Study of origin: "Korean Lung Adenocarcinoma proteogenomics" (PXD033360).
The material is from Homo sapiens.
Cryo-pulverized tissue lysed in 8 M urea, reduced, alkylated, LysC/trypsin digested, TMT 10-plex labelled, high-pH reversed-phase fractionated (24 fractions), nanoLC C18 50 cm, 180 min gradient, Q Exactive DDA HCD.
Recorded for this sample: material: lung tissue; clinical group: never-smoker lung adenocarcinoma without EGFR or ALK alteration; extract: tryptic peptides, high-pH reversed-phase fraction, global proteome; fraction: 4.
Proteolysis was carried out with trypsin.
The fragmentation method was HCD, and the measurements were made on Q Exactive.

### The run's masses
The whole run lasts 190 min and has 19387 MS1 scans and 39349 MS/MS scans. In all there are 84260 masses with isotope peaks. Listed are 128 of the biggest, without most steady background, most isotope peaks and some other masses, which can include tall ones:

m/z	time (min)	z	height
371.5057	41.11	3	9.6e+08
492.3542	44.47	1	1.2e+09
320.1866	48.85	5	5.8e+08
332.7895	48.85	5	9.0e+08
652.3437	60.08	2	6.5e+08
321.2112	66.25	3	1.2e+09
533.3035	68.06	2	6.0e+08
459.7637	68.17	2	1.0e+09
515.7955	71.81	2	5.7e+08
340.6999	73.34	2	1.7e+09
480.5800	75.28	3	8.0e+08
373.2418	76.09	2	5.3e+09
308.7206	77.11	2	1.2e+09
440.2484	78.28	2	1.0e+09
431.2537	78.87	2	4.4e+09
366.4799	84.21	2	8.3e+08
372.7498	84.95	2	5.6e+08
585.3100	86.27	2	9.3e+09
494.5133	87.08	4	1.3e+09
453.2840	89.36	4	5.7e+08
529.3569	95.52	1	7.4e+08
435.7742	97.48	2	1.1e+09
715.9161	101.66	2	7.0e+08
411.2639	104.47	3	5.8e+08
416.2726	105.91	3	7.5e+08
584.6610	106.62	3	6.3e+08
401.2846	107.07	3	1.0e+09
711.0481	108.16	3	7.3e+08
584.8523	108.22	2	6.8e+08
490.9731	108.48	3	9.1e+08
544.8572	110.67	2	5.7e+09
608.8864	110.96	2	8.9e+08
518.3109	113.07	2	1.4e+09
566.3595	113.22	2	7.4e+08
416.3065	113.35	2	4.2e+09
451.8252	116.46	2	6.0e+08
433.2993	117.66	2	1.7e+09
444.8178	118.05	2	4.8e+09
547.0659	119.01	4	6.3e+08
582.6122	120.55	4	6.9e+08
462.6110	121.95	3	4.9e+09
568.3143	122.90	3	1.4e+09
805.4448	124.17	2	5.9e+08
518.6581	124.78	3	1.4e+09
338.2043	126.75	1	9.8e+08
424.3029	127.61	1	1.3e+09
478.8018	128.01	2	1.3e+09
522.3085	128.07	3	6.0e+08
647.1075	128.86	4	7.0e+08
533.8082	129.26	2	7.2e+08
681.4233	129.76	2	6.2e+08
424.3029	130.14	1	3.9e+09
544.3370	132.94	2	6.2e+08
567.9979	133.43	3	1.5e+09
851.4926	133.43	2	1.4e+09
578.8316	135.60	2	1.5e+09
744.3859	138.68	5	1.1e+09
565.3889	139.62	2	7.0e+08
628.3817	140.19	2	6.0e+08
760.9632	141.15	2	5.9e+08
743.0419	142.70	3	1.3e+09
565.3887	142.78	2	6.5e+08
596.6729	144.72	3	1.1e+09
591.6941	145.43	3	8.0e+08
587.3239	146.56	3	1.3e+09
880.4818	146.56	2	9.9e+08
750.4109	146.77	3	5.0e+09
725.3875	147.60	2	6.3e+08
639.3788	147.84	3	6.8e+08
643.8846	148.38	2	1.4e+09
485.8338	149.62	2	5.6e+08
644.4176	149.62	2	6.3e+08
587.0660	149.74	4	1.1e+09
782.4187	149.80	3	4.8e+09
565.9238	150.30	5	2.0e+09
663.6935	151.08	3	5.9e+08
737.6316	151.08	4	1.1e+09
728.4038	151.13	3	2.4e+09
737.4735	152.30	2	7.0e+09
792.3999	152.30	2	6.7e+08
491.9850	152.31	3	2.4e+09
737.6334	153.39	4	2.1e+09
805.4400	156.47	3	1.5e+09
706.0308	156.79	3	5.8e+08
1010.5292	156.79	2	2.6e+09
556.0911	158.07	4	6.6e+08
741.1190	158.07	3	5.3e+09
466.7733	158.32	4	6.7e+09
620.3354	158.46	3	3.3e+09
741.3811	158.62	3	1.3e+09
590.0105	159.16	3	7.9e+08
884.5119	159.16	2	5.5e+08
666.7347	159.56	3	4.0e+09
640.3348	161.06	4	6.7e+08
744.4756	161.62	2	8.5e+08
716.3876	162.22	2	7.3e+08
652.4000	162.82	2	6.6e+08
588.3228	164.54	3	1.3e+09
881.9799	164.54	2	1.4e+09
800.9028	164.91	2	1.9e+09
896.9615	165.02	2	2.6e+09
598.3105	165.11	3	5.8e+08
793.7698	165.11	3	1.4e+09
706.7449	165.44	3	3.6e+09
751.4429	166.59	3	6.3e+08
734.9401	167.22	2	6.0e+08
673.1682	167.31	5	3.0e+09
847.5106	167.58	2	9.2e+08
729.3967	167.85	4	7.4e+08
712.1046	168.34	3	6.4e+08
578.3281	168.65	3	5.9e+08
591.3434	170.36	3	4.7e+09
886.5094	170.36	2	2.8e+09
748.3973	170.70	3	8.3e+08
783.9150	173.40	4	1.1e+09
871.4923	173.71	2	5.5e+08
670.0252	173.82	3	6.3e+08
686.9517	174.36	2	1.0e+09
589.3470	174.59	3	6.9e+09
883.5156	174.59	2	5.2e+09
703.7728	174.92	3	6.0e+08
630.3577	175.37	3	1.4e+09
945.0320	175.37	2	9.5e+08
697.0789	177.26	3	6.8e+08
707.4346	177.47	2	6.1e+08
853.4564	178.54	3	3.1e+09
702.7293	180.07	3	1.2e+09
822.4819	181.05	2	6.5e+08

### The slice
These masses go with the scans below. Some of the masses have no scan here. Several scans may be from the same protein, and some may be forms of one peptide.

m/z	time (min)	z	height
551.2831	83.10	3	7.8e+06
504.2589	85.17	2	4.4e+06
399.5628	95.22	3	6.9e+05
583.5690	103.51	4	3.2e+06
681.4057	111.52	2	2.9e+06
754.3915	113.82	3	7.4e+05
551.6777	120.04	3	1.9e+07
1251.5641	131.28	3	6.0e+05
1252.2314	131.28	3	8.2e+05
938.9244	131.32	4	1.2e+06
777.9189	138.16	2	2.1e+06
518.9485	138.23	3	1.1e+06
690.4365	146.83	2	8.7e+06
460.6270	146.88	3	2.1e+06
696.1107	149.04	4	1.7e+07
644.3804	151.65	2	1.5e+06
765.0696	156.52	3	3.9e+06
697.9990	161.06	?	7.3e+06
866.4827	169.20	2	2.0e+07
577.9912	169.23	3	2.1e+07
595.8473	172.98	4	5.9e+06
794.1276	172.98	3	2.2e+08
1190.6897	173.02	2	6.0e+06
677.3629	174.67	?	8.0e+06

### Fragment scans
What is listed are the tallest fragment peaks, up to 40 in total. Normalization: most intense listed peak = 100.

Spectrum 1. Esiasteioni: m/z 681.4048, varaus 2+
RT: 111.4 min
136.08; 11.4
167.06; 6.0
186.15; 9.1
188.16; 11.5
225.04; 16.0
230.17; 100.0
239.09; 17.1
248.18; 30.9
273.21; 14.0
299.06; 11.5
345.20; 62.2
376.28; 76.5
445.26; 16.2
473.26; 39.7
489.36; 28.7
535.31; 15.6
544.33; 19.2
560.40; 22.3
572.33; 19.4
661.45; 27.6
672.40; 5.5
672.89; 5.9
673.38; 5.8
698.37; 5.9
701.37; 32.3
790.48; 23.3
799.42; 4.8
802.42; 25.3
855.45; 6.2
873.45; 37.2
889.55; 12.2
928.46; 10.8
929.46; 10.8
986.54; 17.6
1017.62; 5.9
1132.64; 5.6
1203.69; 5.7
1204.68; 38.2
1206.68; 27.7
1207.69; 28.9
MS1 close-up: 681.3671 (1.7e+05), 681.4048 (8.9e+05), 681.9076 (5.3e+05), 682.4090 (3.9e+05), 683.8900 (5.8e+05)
Peak identities: 230.17 [intact tag]; 345.20 [b1]; 376.28 [y1]; 445.26 [a2]; 473.26 [b2]; 489.36 [y2]; 544.33 [a3]; 560.40 [y3]; 572.33 [b3]; 661.45 [y4]; 672.40 [parent-H2O^2]; 672.89 [parent-NH3^2]; 701.37 [b4]; 790.48 [y5]; 802.42 [b5]; 855.45 [b6-H2O]; 873.45 [b6]; 889.55 [y6]; 986.54 [b7]; 1017.62 [y7]
ID: (+229.16)-DQVETALK(+229.16)
Confidence: confident, 99%
Competing matches: none in contention
Protein: Lymphatic vessel endothelial hyaluronic acid receptor 1 (LYVE1, Q9Y5Y7)

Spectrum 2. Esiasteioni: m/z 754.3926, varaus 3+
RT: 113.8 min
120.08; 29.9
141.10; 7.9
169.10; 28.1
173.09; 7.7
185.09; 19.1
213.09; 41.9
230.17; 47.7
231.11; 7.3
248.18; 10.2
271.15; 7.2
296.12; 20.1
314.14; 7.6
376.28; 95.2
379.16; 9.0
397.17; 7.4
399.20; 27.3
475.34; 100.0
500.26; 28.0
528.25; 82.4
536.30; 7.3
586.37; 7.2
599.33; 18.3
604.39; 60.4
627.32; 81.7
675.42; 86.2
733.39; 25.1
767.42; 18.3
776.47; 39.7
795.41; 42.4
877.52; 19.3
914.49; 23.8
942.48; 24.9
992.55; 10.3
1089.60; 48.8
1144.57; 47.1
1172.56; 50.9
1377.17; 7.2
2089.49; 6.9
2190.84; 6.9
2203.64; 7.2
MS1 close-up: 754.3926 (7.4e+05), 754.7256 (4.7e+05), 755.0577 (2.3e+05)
Peak identities: 120.08 [imm(F)]; 141.10 [PA-CO internal]; 169.10 [PA internal]; 173.09 [TA internal]; 185.09 [PD-CO internal]; 213.09 [PD internal]; 230.17 [intact tag]; 271.15 [b2]; 296.12 [PDT-H2O internal]; 314.14 [PDT internal]; 376.28 [y1]; 475.34 [y2]; 500.26 [a4]; 528.25 [b4]; 536.30 [y8-H2O^2]; 586.37 [y3-H2O]; 599.33 [a5]; 604.39 [y3]; 627.32 [b5]; 675.42 [y4]; 767.42 [a7]; 776.47 [y5]; 795.41 [b7]; 877.52 [y6]; 914.49 [a8]; 942.48 [b8]; 992.55 [y7]; 1089.60 [y8]; 1144.57 [a10]; 1172.56 [b10]
ID: NRQEVPAFTEPDTTAEVK(+229.16)
Confidence: confident, 99%
Competing matches: none in contention
Protein: Activating signal cointegrator 1 (TRIP4, Q15650)

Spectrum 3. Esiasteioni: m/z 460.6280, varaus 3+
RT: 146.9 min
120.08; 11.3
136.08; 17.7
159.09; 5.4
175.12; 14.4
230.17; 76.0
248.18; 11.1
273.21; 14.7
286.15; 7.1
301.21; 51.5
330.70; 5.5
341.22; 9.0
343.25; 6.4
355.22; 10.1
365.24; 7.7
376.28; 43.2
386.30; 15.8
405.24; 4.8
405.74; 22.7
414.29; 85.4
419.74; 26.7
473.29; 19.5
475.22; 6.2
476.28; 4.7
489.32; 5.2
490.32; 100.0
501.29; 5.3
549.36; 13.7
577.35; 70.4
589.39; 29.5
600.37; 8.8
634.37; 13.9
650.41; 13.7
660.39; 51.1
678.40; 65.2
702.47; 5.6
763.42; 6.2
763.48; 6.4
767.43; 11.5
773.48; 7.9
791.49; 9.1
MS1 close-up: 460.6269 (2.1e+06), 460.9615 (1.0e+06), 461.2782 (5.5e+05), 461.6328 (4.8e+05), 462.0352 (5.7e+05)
Peak identities: 136.08 [imm(Y)]; 230.17 [intact tag]; 273.21 [a1]; 301.21 [b1]; 376.28 [y1]; 386.30 [a2]; 414.29 [b2]; 473.29 [y2-NH3]; 490.32 [y2]; 549.36 [a3]; 577.35 [b3]; 589.39 [y3]; 650.41 [a4]; 660.39 [b4-H2O]; 678.40 [b4]; 702.47 [y4]; 773.48 [b5-H2O]; 791.49 [b5]
ID: (+229.16)-ALYTLVNK(+229.16)
Confidence: confident, 99%
Competing matches: none in contention
Protein: Small ribosomal subunit protein mS27 (MRPS27, Q92552)

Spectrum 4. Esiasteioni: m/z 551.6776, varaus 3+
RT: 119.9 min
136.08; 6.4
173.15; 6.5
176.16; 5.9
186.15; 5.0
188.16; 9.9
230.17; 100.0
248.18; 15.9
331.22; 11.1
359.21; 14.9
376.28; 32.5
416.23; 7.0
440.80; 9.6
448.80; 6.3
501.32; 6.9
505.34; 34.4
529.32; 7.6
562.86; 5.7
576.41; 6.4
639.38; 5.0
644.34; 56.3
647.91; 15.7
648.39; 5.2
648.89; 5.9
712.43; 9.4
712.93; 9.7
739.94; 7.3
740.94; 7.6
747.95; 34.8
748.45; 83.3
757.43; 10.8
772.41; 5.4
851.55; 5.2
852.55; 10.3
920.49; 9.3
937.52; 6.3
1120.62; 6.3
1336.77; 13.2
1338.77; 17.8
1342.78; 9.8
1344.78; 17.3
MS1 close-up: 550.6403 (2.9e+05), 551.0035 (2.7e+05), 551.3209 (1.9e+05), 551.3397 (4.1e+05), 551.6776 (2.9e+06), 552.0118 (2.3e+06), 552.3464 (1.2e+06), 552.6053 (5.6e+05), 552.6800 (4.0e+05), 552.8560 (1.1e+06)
Peak identities: 136.08 [imm(Y)]; 230.17 [intact tag]; 331.22 [a1]; 359.21 [b1]; 376.28 [y1]; 416.23 [b2]; 448.80 [y3^2]; 501.32 [a3]; 505.34 [y4^2]; 529.32 [b3]; 562.86 [y5^2]; 639.38 [b7^2]; 644.34 [b4]; 647.91 [y7^2]; 757.43 [b5]; 920.49 [b6]
ID: (+229.16)-EGLDIYK(+229.16)K(+229.16)
Confidence: confident, 99%
Competing matches: none in contention
Protein: Phosphatidylinositol-binding clathrin assembly protein (PICALM, Q13492)

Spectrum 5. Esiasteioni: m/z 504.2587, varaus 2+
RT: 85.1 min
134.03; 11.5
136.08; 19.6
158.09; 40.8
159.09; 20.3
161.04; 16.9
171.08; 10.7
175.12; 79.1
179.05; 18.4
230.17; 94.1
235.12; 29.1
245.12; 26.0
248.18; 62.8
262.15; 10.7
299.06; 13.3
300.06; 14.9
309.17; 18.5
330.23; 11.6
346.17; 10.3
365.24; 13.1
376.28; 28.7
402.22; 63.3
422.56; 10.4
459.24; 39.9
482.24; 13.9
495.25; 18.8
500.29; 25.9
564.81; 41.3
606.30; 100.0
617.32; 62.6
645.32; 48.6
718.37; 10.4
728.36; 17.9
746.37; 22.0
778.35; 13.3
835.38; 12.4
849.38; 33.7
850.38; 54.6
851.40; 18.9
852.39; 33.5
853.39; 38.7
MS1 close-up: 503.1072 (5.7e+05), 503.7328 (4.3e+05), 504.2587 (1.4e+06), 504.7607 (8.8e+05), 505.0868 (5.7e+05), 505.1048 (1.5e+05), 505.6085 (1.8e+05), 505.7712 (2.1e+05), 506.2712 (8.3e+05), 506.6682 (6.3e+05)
Peak identities: 158.09 [y1-NH3]; 159.09 [imm(W)]; 175.12 [y1]; 230.17 [intact tag]; 245.12 [y2-NH3]; 262.15 [y2]; 346.17 [y3-NH3]; 402.22 [b2]; 459.24 [b3]; 495.25 [parent-H2O^2]; 606.30 [y5]; 617.32 [a4]; 645.32 [b4]; 718.37 [a5]; 728.36 [b5-H2O]; 746.37 [b5]
ID: (+229.16)-GDGWTSR
Confidence: confident, 98%
Competing matches: none in contention
Protein: Calreticulin (CALR, P27797)

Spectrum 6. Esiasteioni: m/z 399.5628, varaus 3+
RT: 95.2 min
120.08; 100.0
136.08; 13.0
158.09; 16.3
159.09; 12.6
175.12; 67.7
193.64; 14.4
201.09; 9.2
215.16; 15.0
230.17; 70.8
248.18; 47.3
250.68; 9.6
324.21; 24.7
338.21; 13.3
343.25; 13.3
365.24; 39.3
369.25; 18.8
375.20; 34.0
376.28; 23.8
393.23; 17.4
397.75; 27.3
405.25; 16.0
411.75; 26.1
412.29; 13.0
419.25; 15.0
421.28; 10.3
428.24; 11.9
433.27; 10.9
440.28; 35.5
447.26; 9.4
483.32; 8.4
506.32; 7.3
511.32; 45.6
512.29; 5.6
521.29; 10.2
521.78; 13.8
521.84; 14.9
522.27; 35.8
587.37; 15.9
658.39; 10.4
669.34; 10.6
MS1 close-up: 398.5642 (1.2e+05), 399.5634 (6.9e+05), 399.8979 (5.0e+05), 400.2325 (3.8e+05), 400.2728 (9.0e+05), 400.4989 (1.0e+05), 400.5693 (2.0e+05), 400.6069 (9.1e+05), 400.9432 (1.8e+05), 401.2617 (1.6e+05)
Peak identities: 120.08 [imm(F)]; 158.09 [y1-NH3]; 175.12 [y1]; 193.64 [b1^2]; 201.09 [AE internal]; 230.17 [intact tag]; 338.21 [b4^2]; 375.20 [y3]; 411.75 [b5^2]; 440.28 [b2-NH3]; 447.26 [b6^2]; 511.32 [b3-NH3]; 522.27 [y4]; 658.39 [b4-NH3]; 669.34 [y5]
ID: (+229.16)-RAAFFAER
Confidence: confident, 99%
Competing matches: none in contention
Protein: Lipopolysaccharide-responsive and beige-like anchor protein (LRBA, P50851)

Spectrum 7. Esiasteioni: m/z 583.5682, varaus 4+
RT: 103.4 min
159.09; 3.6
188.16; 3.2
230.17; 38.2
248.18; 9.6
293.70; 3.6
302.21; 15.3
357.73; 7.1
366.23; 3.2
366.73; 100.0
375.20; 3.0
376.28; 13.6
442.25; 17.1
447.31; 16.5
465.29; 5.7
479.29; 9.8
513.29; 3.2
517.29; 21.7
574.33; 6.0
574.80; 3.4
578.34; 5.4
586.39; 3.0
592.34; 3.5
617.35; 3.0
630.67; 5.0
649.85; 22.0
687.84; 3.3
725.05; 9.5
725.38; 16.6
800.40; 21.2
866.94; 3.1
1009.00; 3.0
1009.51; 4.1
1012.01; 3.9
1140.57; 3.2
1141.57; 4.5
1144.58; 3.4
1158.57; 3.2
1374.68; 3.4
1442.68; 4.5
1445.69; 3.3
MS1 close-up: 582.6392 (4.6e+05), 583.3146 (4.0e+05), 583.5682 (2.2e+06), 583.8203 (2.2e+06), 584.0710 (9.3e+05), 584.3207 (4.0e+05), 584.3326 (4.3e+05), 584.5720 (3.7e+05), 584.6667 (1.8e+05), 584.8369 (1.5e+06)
Peak identities: 159.09 [imm(W)]; 230.17 [intact tag]; 293.70 [y3-NH3^2]; 302.21 [y3^2]; 357.73 [y4-H2O^2]; 366.73 [y4^2]; 376.28 [y1]; 442.25 [b2]; 447.31 [y2]; 479.29 [b5^2]; 513.29 [b3]; 517.29 [y6^2]; 574.80 [y7^2]; 586.39 [y3-NH3]; 592.34 [b7^2]; 630.67 [y12^3]; 649.85 [b8^2]; 687.84 [y9^2]; 800.40 [b10^2]; 1374.68 [y9]
ID: (+229.16)-PDASK(+229.16)PEDWDERAK(+229.16)
Confidence: confident, 99%
Competing matches: none in contention
Protein: Calreticulin (CALR, P27797)

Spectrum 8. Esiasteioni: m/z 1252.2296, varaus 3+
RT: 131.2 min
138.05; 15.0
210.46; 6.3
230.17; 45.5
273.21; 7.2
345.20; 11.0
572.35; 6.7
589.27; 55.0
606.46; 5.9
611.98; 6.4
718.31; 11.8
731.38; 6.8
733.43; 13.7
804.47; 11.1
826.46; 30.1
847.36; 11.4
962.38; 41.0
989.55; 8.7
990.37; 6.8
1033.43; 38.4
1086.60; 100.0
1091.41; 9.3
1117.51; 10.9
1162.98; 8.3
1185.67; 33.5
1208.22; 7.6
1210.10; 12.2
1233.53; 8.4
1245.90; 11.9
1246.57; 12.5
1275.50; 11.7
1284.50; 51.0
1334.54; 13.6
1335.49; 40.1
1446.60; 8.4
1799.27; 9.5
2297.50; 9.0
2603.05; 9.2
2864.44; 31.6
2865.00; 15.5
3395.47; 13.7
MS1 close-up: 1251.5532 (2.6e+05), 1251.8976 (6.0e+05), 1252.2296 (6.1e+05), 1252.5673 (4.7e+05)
Peak identities: 230.17 [intact tag]; 345.20 [b1]; 589.27 [b3]; 718.31 [b4]; 731.38 [EEDK(+229.16) internal]; 733.43 [y4]; 804.47 [y5]; 826.46 [PGQAK(+229.16)D internal]; 847.36 [b5]; 962.38 [b6]; 989.55 [y7]; 1033.43 [b13^2]; 1086.60 [y8]; 1185.67 [y9]; 1275.50 [b17-H2O^2]; 1284.50 [b17^2]; 1335.49 [b9]
ID: (+229.16)-DEDEEDEEDK(+229.16)EEDEEEDVPGQAK(+229.16)DEL selected as M+2
Confidence: confident, 99%
Competing matches: none in contention
Protein: Calreticulin (CALR, P27797)

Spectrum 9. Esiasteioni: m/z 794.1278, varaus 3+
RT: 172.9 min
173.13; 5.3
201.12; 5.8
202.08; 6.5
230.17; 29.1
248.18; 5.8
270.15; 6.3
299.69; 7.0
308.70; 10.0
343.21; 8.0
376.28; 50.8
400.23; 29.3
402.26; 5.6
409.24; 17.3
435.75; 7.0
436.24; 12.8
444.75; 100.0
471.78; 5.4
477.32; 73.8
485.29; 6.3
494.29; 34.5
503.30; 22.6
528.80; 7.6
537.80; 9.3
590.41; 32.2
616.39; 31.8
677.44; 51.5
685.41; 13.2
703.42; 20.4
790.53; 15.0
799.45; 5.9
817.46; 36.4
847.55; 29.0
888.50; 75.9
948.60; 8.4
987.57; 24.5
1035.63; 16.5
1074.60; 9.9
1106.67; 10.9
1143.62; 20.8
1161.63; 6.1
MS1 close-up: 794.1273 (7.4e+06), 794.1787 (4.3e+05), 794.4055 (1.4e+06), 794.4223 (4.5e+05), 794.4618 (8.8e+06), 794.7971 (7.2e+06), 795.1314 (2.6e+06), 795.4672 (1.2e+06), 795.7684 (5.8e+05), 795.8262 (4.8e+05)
Peak identities: 173.13 [LS-CO internal]; 201.12 [LS internal]; 202.08 [SN internal]; 230.17 [intact tag]; 376.28 [y1]; 402.26 [b2]; 477.32 [y2]; 485.29 [b3-H2O]; 503.30 [b3]; 590.41 [y3]; 616.39 [b4]; 677.44 [y4]; 685.41 [b5-H2O]; 703.42 [b5]; 790.53 [y5]; 799.45 [b6-H2O]; 817.46 [b6]; 847.55 [y6]; 888.50 [b7]; 948.60 [y7]; 987.57 [b8]; 1035.63 [y8]; 1074.60 [b9]; 1106.67 [y9]; 1143.62 [b10-H2O]; 1161.63 [b10]
ID: (+229.16)-ATTLSNAVSSLASTGLSLTK(+229.16)
Confidence: confident, 99%
Competing matches: none in contention
Protein: Phosphatidylinositol-binding clathrin assembly protein (PICALM, Q13492)

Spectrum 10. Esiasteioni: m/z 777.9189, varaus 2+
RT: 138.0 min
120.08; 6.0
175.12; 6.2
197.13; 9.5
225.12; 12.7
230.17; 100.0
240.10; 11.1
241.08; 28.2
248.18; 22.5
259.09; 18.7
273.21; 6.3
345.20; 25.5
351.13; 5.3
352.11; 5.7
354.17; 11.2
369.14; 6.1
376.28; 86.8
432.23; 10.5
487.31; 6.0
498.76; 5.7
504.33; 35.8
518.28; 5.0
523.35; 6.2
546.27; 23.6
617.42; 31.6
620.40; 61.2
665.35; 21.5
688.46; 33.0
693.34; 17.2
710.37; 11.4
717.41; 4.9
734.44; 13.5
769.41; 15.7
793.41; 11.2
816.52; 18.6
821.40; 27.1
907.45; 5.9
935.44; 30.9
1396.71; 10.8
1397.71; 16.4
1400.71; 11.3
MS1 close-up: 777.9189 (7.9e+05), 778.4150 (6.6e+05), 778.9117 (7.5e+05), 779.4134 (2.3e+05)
Peak identities: 120.08 [imm(F)]; 230.17 [intact tag]; 345.20 [b1]; 376.28 [y1]; 432.23 [b2]; 518.28 [a3]; 523.35 [y2]; 546.27 [b3]; 620.40 [y3]; 665.35 [a4]; 693.34 [b4]; 717.41 [y4-NH3]; 734.44 [y4]; 769.41 [parent-NH3^2]; 793.41 [a5]; 821.40 [b5]; 907.45 [a6]; 935.44 [b6]
ID: (+229.16)-DSNFQNPFK(+229.16)
Confidence: confident, 99%
Competing matches: none in contention
Protein: Coiled-coil domain-containing protein 134 (CCDC134, Q9H6E4)

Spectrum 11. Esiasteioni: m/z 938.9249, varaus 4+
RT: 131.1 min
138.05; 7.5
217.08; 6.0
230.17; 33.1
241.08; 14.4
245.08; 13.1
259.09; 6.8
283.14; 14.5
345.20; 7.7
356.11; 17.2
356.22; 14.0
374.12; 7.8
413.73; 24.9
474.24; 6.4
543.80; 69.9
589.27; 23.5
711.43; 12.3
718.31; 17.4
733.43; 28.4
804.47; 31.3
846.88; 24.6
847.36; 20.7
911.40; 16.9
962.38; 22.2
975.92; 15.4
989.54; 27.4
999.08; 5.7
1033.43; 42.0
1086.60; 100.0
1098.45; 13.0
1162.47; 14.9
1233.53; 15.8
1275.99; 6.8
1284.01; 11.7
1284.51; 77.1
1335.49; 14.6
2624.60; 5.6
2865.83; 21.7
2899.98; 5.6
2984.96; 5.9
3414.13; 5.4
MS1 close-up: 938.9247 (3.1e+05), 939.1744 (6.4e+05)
Peak identities: 217.08 [ED-CO internal]; 230.17 [intact tag]; 241.08 [EE-H2O internal]; 245.08 [ED internal]; 259.09 [EE internal]; 283.14 [PGQ internal]; 345.20 [b1]; 356.11 [EDE-H2O internal]; 374.12 [EDE internal]; 474.24 [b2]; 543.80 [y8^2]; 589.27 [b3]; 711.43 [PGQAK(+229.16) internal]; 718.31 [b4]; 733.43 [y4]; 804.47 [y5]; 846.88 [b10^2]; 911.40 [b11^2]; 962.38 [b6]; 975.92 [b12^2]; 989.54 [y7]; 1033.43 [b13^2]; 1086.60 [y8]; 1162.47 [b15^2]; 1275.99 [b17-NH3^2]; 1284.51 [b17^2]; 1335.49 [b9]
ID: (+229.16)-DEDEEDEEDK(+229.16)EEDEEEDVPGQAK(+229.16)DEL
Confidence: confident, 99%
Competing matches: none in contention
Protein: Calreticulin (CALR, P27797)

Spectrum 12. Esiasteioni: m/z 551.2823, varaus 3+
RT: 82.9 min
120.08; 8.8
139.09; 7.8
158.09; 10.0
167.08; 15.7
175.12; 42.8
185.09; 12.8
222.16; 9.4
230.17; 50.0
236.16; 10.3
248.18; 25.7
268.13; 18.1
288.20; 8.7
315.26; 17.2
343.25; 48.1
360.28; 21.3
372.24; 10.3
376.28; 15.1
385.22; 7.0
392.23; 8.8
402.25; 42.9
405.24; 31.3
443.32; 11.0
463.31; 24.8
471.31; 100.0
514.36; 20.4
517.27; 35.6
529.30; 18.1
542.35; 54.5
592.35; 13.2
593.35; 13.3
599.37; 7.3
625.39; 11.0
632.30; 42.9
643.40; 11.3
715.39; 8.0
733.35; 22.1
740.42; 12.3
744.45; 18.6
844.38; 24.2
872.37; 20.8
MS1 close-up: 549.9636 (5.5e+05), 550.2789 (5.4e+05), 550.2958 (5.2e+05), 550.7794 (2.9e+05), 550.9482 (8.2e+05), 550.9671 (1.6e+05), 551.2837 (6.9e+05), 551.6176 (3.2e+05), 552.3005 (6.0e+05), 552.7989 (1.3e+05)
Peak identities: 158.09 [y1-NH3]; 175.12 [y1]; 230.17 [intact tag]; 288.20 [y2]; 315.26 [a1]; 343.25 [b1]; 385.22 [y3-NH3]; 402.25 [y3]; 443.32 [a2]; 471.31 [b2]; 514.36 [a3]; 517.27 [y4]; 542.35 [b3]; 625.39 [b4-H2O]; 632.30 [y5]; 643.40 [b4]; 733.35 [y6]; 844.38 [y7-H2O]
ID: (+229.16)-LQATM(+15.99)ETDDNIR
Confidence: probable, 90%
Competing matches: none in contention
Protein: Lipopolysaccharide-responsive and beige-like anchor protein (LRBA, P50851)

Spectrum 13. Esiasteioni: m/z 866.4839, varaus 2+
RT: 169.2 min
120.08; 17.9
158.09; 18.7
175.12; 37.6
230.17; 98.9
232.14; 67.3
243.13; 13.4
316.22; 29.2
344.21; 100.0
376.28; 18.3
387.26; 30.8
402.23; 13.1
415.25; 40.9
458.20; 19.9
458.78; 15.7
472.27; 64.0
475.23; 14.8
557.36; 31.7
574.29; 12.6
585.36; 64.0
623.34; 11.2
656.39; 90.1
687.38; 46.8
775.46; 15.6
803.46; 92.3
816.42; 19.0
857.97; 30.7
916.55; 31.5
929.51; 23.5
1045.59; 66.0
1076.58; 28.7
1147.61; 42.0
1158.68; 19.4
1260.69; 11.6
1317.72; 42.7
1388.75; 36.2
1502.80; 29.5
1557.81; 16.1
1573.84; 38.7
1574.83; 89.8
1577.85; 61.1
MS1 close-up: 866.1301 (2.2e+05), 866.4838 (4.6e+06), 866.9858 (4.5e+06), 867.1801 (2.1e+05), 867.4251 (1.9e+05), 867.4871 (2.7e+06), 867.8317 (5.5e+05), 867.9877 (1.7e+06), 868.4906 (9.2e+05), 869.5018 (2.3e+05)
Peak identities: 120.08 [imm(F)]; 158.09 [y1-NH3]; 175.12 [y1]; 230.17 [intact tag]; 232.14 [y2]; 243.13 [IE internal]; 316.22 [a1]; 344.21 [b1]; 387.26 [a2]; 415.25 [b2]; 458.20 [y4-NH3]; 472.27 [b3]; 475.23 [y4]; 557.36 [a4]; 574.29 [y5]; 585.36 [b4]; 656.39 [b5]; 687.38 [y6]; 775.46 [a6]; 803.46 [b6]; 816.42 [y7]; 857.97 [parent-NH3^2]; 916.55 [b7]; 929.51 [y8]; 1045.59 [b8]; 1076.58 [y9]; 1147.61 [y10]; 1158.68 [b9]; 1260.69 [y11]; 1317.72 [y12]; 1388.75 [y13]
ID: (+229.16)-NAGLAFIELVNEGR
Confidence: confident, 99%
Competing matches: none in contention
Protein: Lipopolysaccharide-responsive and beige-like anchor protein (LRBA, P50851)

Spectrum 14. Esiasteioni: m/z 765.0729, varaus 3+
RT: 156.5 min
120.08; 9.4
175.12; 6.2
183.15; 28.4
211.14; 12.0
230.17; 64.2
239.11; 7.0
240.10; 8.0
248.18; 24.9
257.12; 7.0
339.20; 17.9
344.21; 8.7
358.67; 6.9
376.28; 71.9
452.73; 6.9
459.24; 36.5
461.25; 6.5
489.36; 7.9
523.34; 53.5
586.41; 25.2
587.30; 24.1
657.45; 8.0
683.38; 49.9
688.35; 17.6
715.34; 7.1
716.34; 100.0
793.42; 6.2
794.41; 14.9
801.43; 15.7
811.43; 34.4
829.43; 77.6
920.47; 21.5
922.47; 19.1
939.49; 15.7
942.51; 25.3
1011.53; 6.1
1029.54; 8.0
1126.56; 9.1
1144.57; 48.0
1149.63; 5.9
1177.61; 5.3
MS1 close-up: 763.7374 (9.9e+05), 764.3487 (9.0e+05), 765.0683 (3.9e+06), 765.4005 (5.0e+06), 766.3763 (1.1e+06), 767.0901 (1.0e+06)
Peak identities: 120.08 [imm(F)]; 183.15 [PL-CO internal]; 211.14 [PL internal]; 230.17 [intact tag]; 257.12 [QQ internal]; 339.20 [PLQ internal]; 344.21 [b1]; 376.28 [y1]; 459.24 [b2]; 523.34 [y2]; 587.30 [b3]; 683.38 [y3]; 688.35 [a4]; 716.34 [b4]; 793.42 [y4-H2O]; 794.41 [y4-NH3]; 801.43 [a5]; 811.43 [y4]; 829.43 [b5]; 922.47 [y5-NH3]; 939.49 [y5]; 942.51 [b6]; 1011.53 [b7-H2O]; 1029.54 [b7]; 1126.56 [b8-H2O]; 1144.57 [b8]; 1149.63 [y7]
ID: (+229.16)-NDQELISDPLQQC(+57.02)FK(+229.16)
Confidence: probable, 90%
Competing matches: none in contention
Protein: Activating signal cointegrator 1 (TRIP4, Q15650)

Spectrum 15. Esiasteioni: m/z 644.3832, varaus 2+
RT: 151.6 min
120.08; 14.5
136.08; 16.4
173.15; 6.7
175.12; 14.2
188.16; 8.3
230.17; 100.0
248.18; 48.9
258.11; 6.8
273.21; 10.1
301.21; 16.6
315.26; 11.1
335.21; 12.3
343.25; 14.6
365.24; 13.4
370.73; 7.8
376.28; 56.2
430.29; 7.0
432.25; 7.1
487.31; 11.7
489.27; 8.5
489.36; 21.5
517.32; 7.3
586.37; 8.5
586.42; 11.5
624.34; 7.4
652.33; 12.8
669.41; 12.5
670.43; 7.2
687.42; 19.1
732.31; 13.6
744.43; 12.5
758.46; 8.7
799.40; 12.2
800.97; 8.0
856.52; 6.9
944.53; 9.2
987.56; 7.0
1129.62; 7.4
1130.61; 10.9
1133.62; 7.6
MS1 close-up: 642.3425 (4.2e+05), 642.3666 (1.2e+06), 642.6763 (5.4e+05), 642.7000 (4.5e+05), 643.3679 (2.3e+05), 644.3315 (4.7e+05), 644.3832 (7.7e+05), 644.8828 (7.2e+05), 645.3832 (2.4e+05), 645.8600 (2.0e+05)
Peak identities: 120.08 [imm(F)]; 136.08 [imm(Y)]; 230.17 [intact tag]; 273.21 [a1]; 301.21 [b1]; 376.28 [y1]; 432.25 [b2]; 489.27 [b3]; 489.36 [y2]; 624.34 [a4]; 652.33 [b4]; 799.40 [b5]; 856.52 [y5]; 987.56 [y6]
ID: (+229.16)-AMGYFLK(+229.16)
Confidence: confident, 99%
Competing matches: none in contention
Protein: Lipopolysaccharide-responsive and beige-like anchor protein (LRBA, P50851)

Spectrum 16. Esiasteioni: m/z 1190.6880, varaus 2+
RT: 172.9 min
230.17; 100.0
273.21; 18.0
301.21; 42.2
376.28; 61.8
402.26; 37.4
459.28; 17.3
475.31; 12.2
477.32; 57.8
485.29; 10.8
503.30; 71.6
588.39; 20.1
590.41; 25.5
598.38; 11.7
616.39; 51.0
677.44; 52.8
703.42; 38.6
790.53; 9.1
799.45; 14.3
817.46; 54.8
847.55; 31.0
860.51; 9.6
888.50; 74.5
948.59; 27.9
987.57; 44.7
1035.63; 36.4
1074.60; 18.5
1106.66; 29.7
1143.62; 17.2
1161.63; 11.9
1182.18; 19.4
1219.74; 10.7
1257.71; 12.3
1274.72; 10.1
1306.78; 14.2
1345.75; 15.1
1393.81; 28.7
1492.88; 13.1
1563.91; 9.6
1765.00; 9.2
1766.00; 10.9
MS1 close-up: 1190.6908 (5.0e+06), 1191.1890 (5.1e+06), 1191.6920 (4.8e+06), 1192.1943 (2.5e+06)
Same neutral mass as scan 9, at another charge and at about the same time. Shared peaks include that scan's y1, y2, y3, y4, y6, y7, y8 and y9.
Peak identities: 230.17 [intact tag]; 273.21 [a1]; 301.21 [b1]; 376.28 [y1]; 402.26 [b2]; 475.31 [a3]; 477.32 [y2]; 485.29 [b3-H2O]; 503.30 [b3]; 588.39 [a4]; 590.41 [y3]; 598.38 [b4-H2O]; 616.39 [b4]; 677.44 [y4]; 703.42 [b5]; 799.45 [b6-H2O]; 817.46 [b6]; 847.55 [y6]; 860.51 [a7]; 888.50 [b7]; 948.59 [y7]; 987.57 [b8]; 1035.63 [y8]; 1074.60 [b9]; 1106.66 [y9]; 1143.62 [b10-H2O]; 1161.63 [b10]; 1182.18 [parent-NH3^2]; 1219.74 [y10]; 1274.72 [b11]; 1306.78 [y11]; 1345.75 [b12]; 1393.81 [y12]; 1492.88 [y13]; 1563.91 [y14]; 1765.00 [y16]; 1766.00 [y16 13C]
ID: (+229.16)-ATTLSNAVSSLASTGLSLTK(+229.16)
Confidence: confident, 99%
Competing matches: none in contention
Protein: Phosphatidylinositol-binding clathrin assembly protein (PICALM, Q13492)

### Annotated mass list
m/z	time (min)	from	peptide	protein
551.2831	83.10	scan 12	(+229.16)-LQATM(+15.99)ETDDNIR	LRBA
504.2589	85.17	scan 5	(+229.16)-GDGWTSR	CALR
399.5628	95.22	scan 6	(+229.16)-RAAFFAER	LRBA
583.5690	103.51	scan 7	(+229.16)-PDASK(+229.16)PEDWDERAK(+229.16)	CALR
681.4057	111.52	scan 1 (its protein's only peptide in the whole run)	(+229.16)-DQVETALK(+229.16)	LYVE1 (rests on one peptide)
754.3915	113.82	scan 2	NRQEVPAFTEPDTTAEVK(+229.16)	TRIP4
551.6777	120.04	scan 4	(+229.16)-EGLDIYK(+229.16)K(+229.16)	PICALM
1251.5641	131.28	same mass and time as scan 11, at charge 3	(+229.16)-DEDEEDEEDK(+229.16)EEDEEEDVPGQAK(+229.16)DEL	CALR
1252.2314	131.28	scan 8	(+229.16)-DEDEEDEEDK(+229.16)EEDEEEDVPGQAK(+229.16)DEL selected as M+2	CALR
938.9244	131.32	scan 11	(+229.16)-DEDEEDEEDK(+229.16)EEDEEEDVPGQAK(+229.16)DEL	CALR
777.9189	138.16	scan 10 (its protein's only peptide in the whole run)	(+229.16)-DSNFQNPFK(+229.16)	CCDC134 (rests on one peptide)
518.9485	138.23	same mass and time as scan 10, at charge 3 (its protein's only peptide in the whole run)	(+229.16)-DSNFQNPFK(+229.16)	CCDC134 (rests on one peptide)
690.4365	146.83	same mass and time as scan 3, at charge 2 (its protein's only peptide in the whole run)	(+229.16)-ALYTLVNK(+229.16)	MRPS27 (rests on one peptide)
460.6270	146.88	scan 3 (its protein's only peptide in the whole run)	(+229.16)-ALYTLVNK(+229.16)	MRPS27 (rests on one peptide)
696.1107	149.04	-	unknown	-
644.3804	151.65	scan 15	(+229.16)-AMGYFLK(+229.16)	LRBA
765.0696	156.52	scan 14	(+229.16)-NDQELISDPLQQC(+57.02)FK(+229.16)	TRIP4
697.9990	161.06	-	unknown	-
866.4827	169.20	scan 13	(+229.16)-NAGLAFIELVNEGR	LRBA
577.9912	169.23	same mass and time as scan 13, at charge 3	(+229.16)-NAGLAFIELVNEGR	LRBA
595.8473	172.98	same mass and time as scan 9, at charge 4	(+229.16)-ATTLSNAVSSLASTGLSLTK(+229.16)	PICALM
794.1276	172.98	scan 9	(+229.16)-ATTLSNAVSSLASTGLSLTK(+229.16)	PICALM
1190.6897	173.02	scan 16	(+229.16)-ATTLSNAVSSLASTGLSLTK(+229.16)	PICALM
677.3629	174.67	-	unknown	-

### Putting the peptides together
- Scans 2 and 14: 2 peptides of Activating signal cointegrator 1 (TRIP4, Q15650). These scans cover residues 74-88 and 111-128 of its 581 residues.
- Scans 4, 9 and 16: 2 peptides of Phosphatidylinositol-binding clathrin assembly protein (PICALM, Q13492). These scans cover residues 232-239 and 299-318 of its 652 residues.
- Scans 5, 7, 8 and 11: 3 peptides of Calreticulin (CALR, P27797). These scans cover residues 30-36, 211-224 and 392-417 of its 417 residues.
- Scans 6, 12, 13 and 15: 4 peptides of Lipopolysaccharide-responsive and beige-like anchor protein (LRBA, P50851). These scans cover residues 742-748, 1869-1882, 2280-2287 and 2772-2783 of its 2863 residues.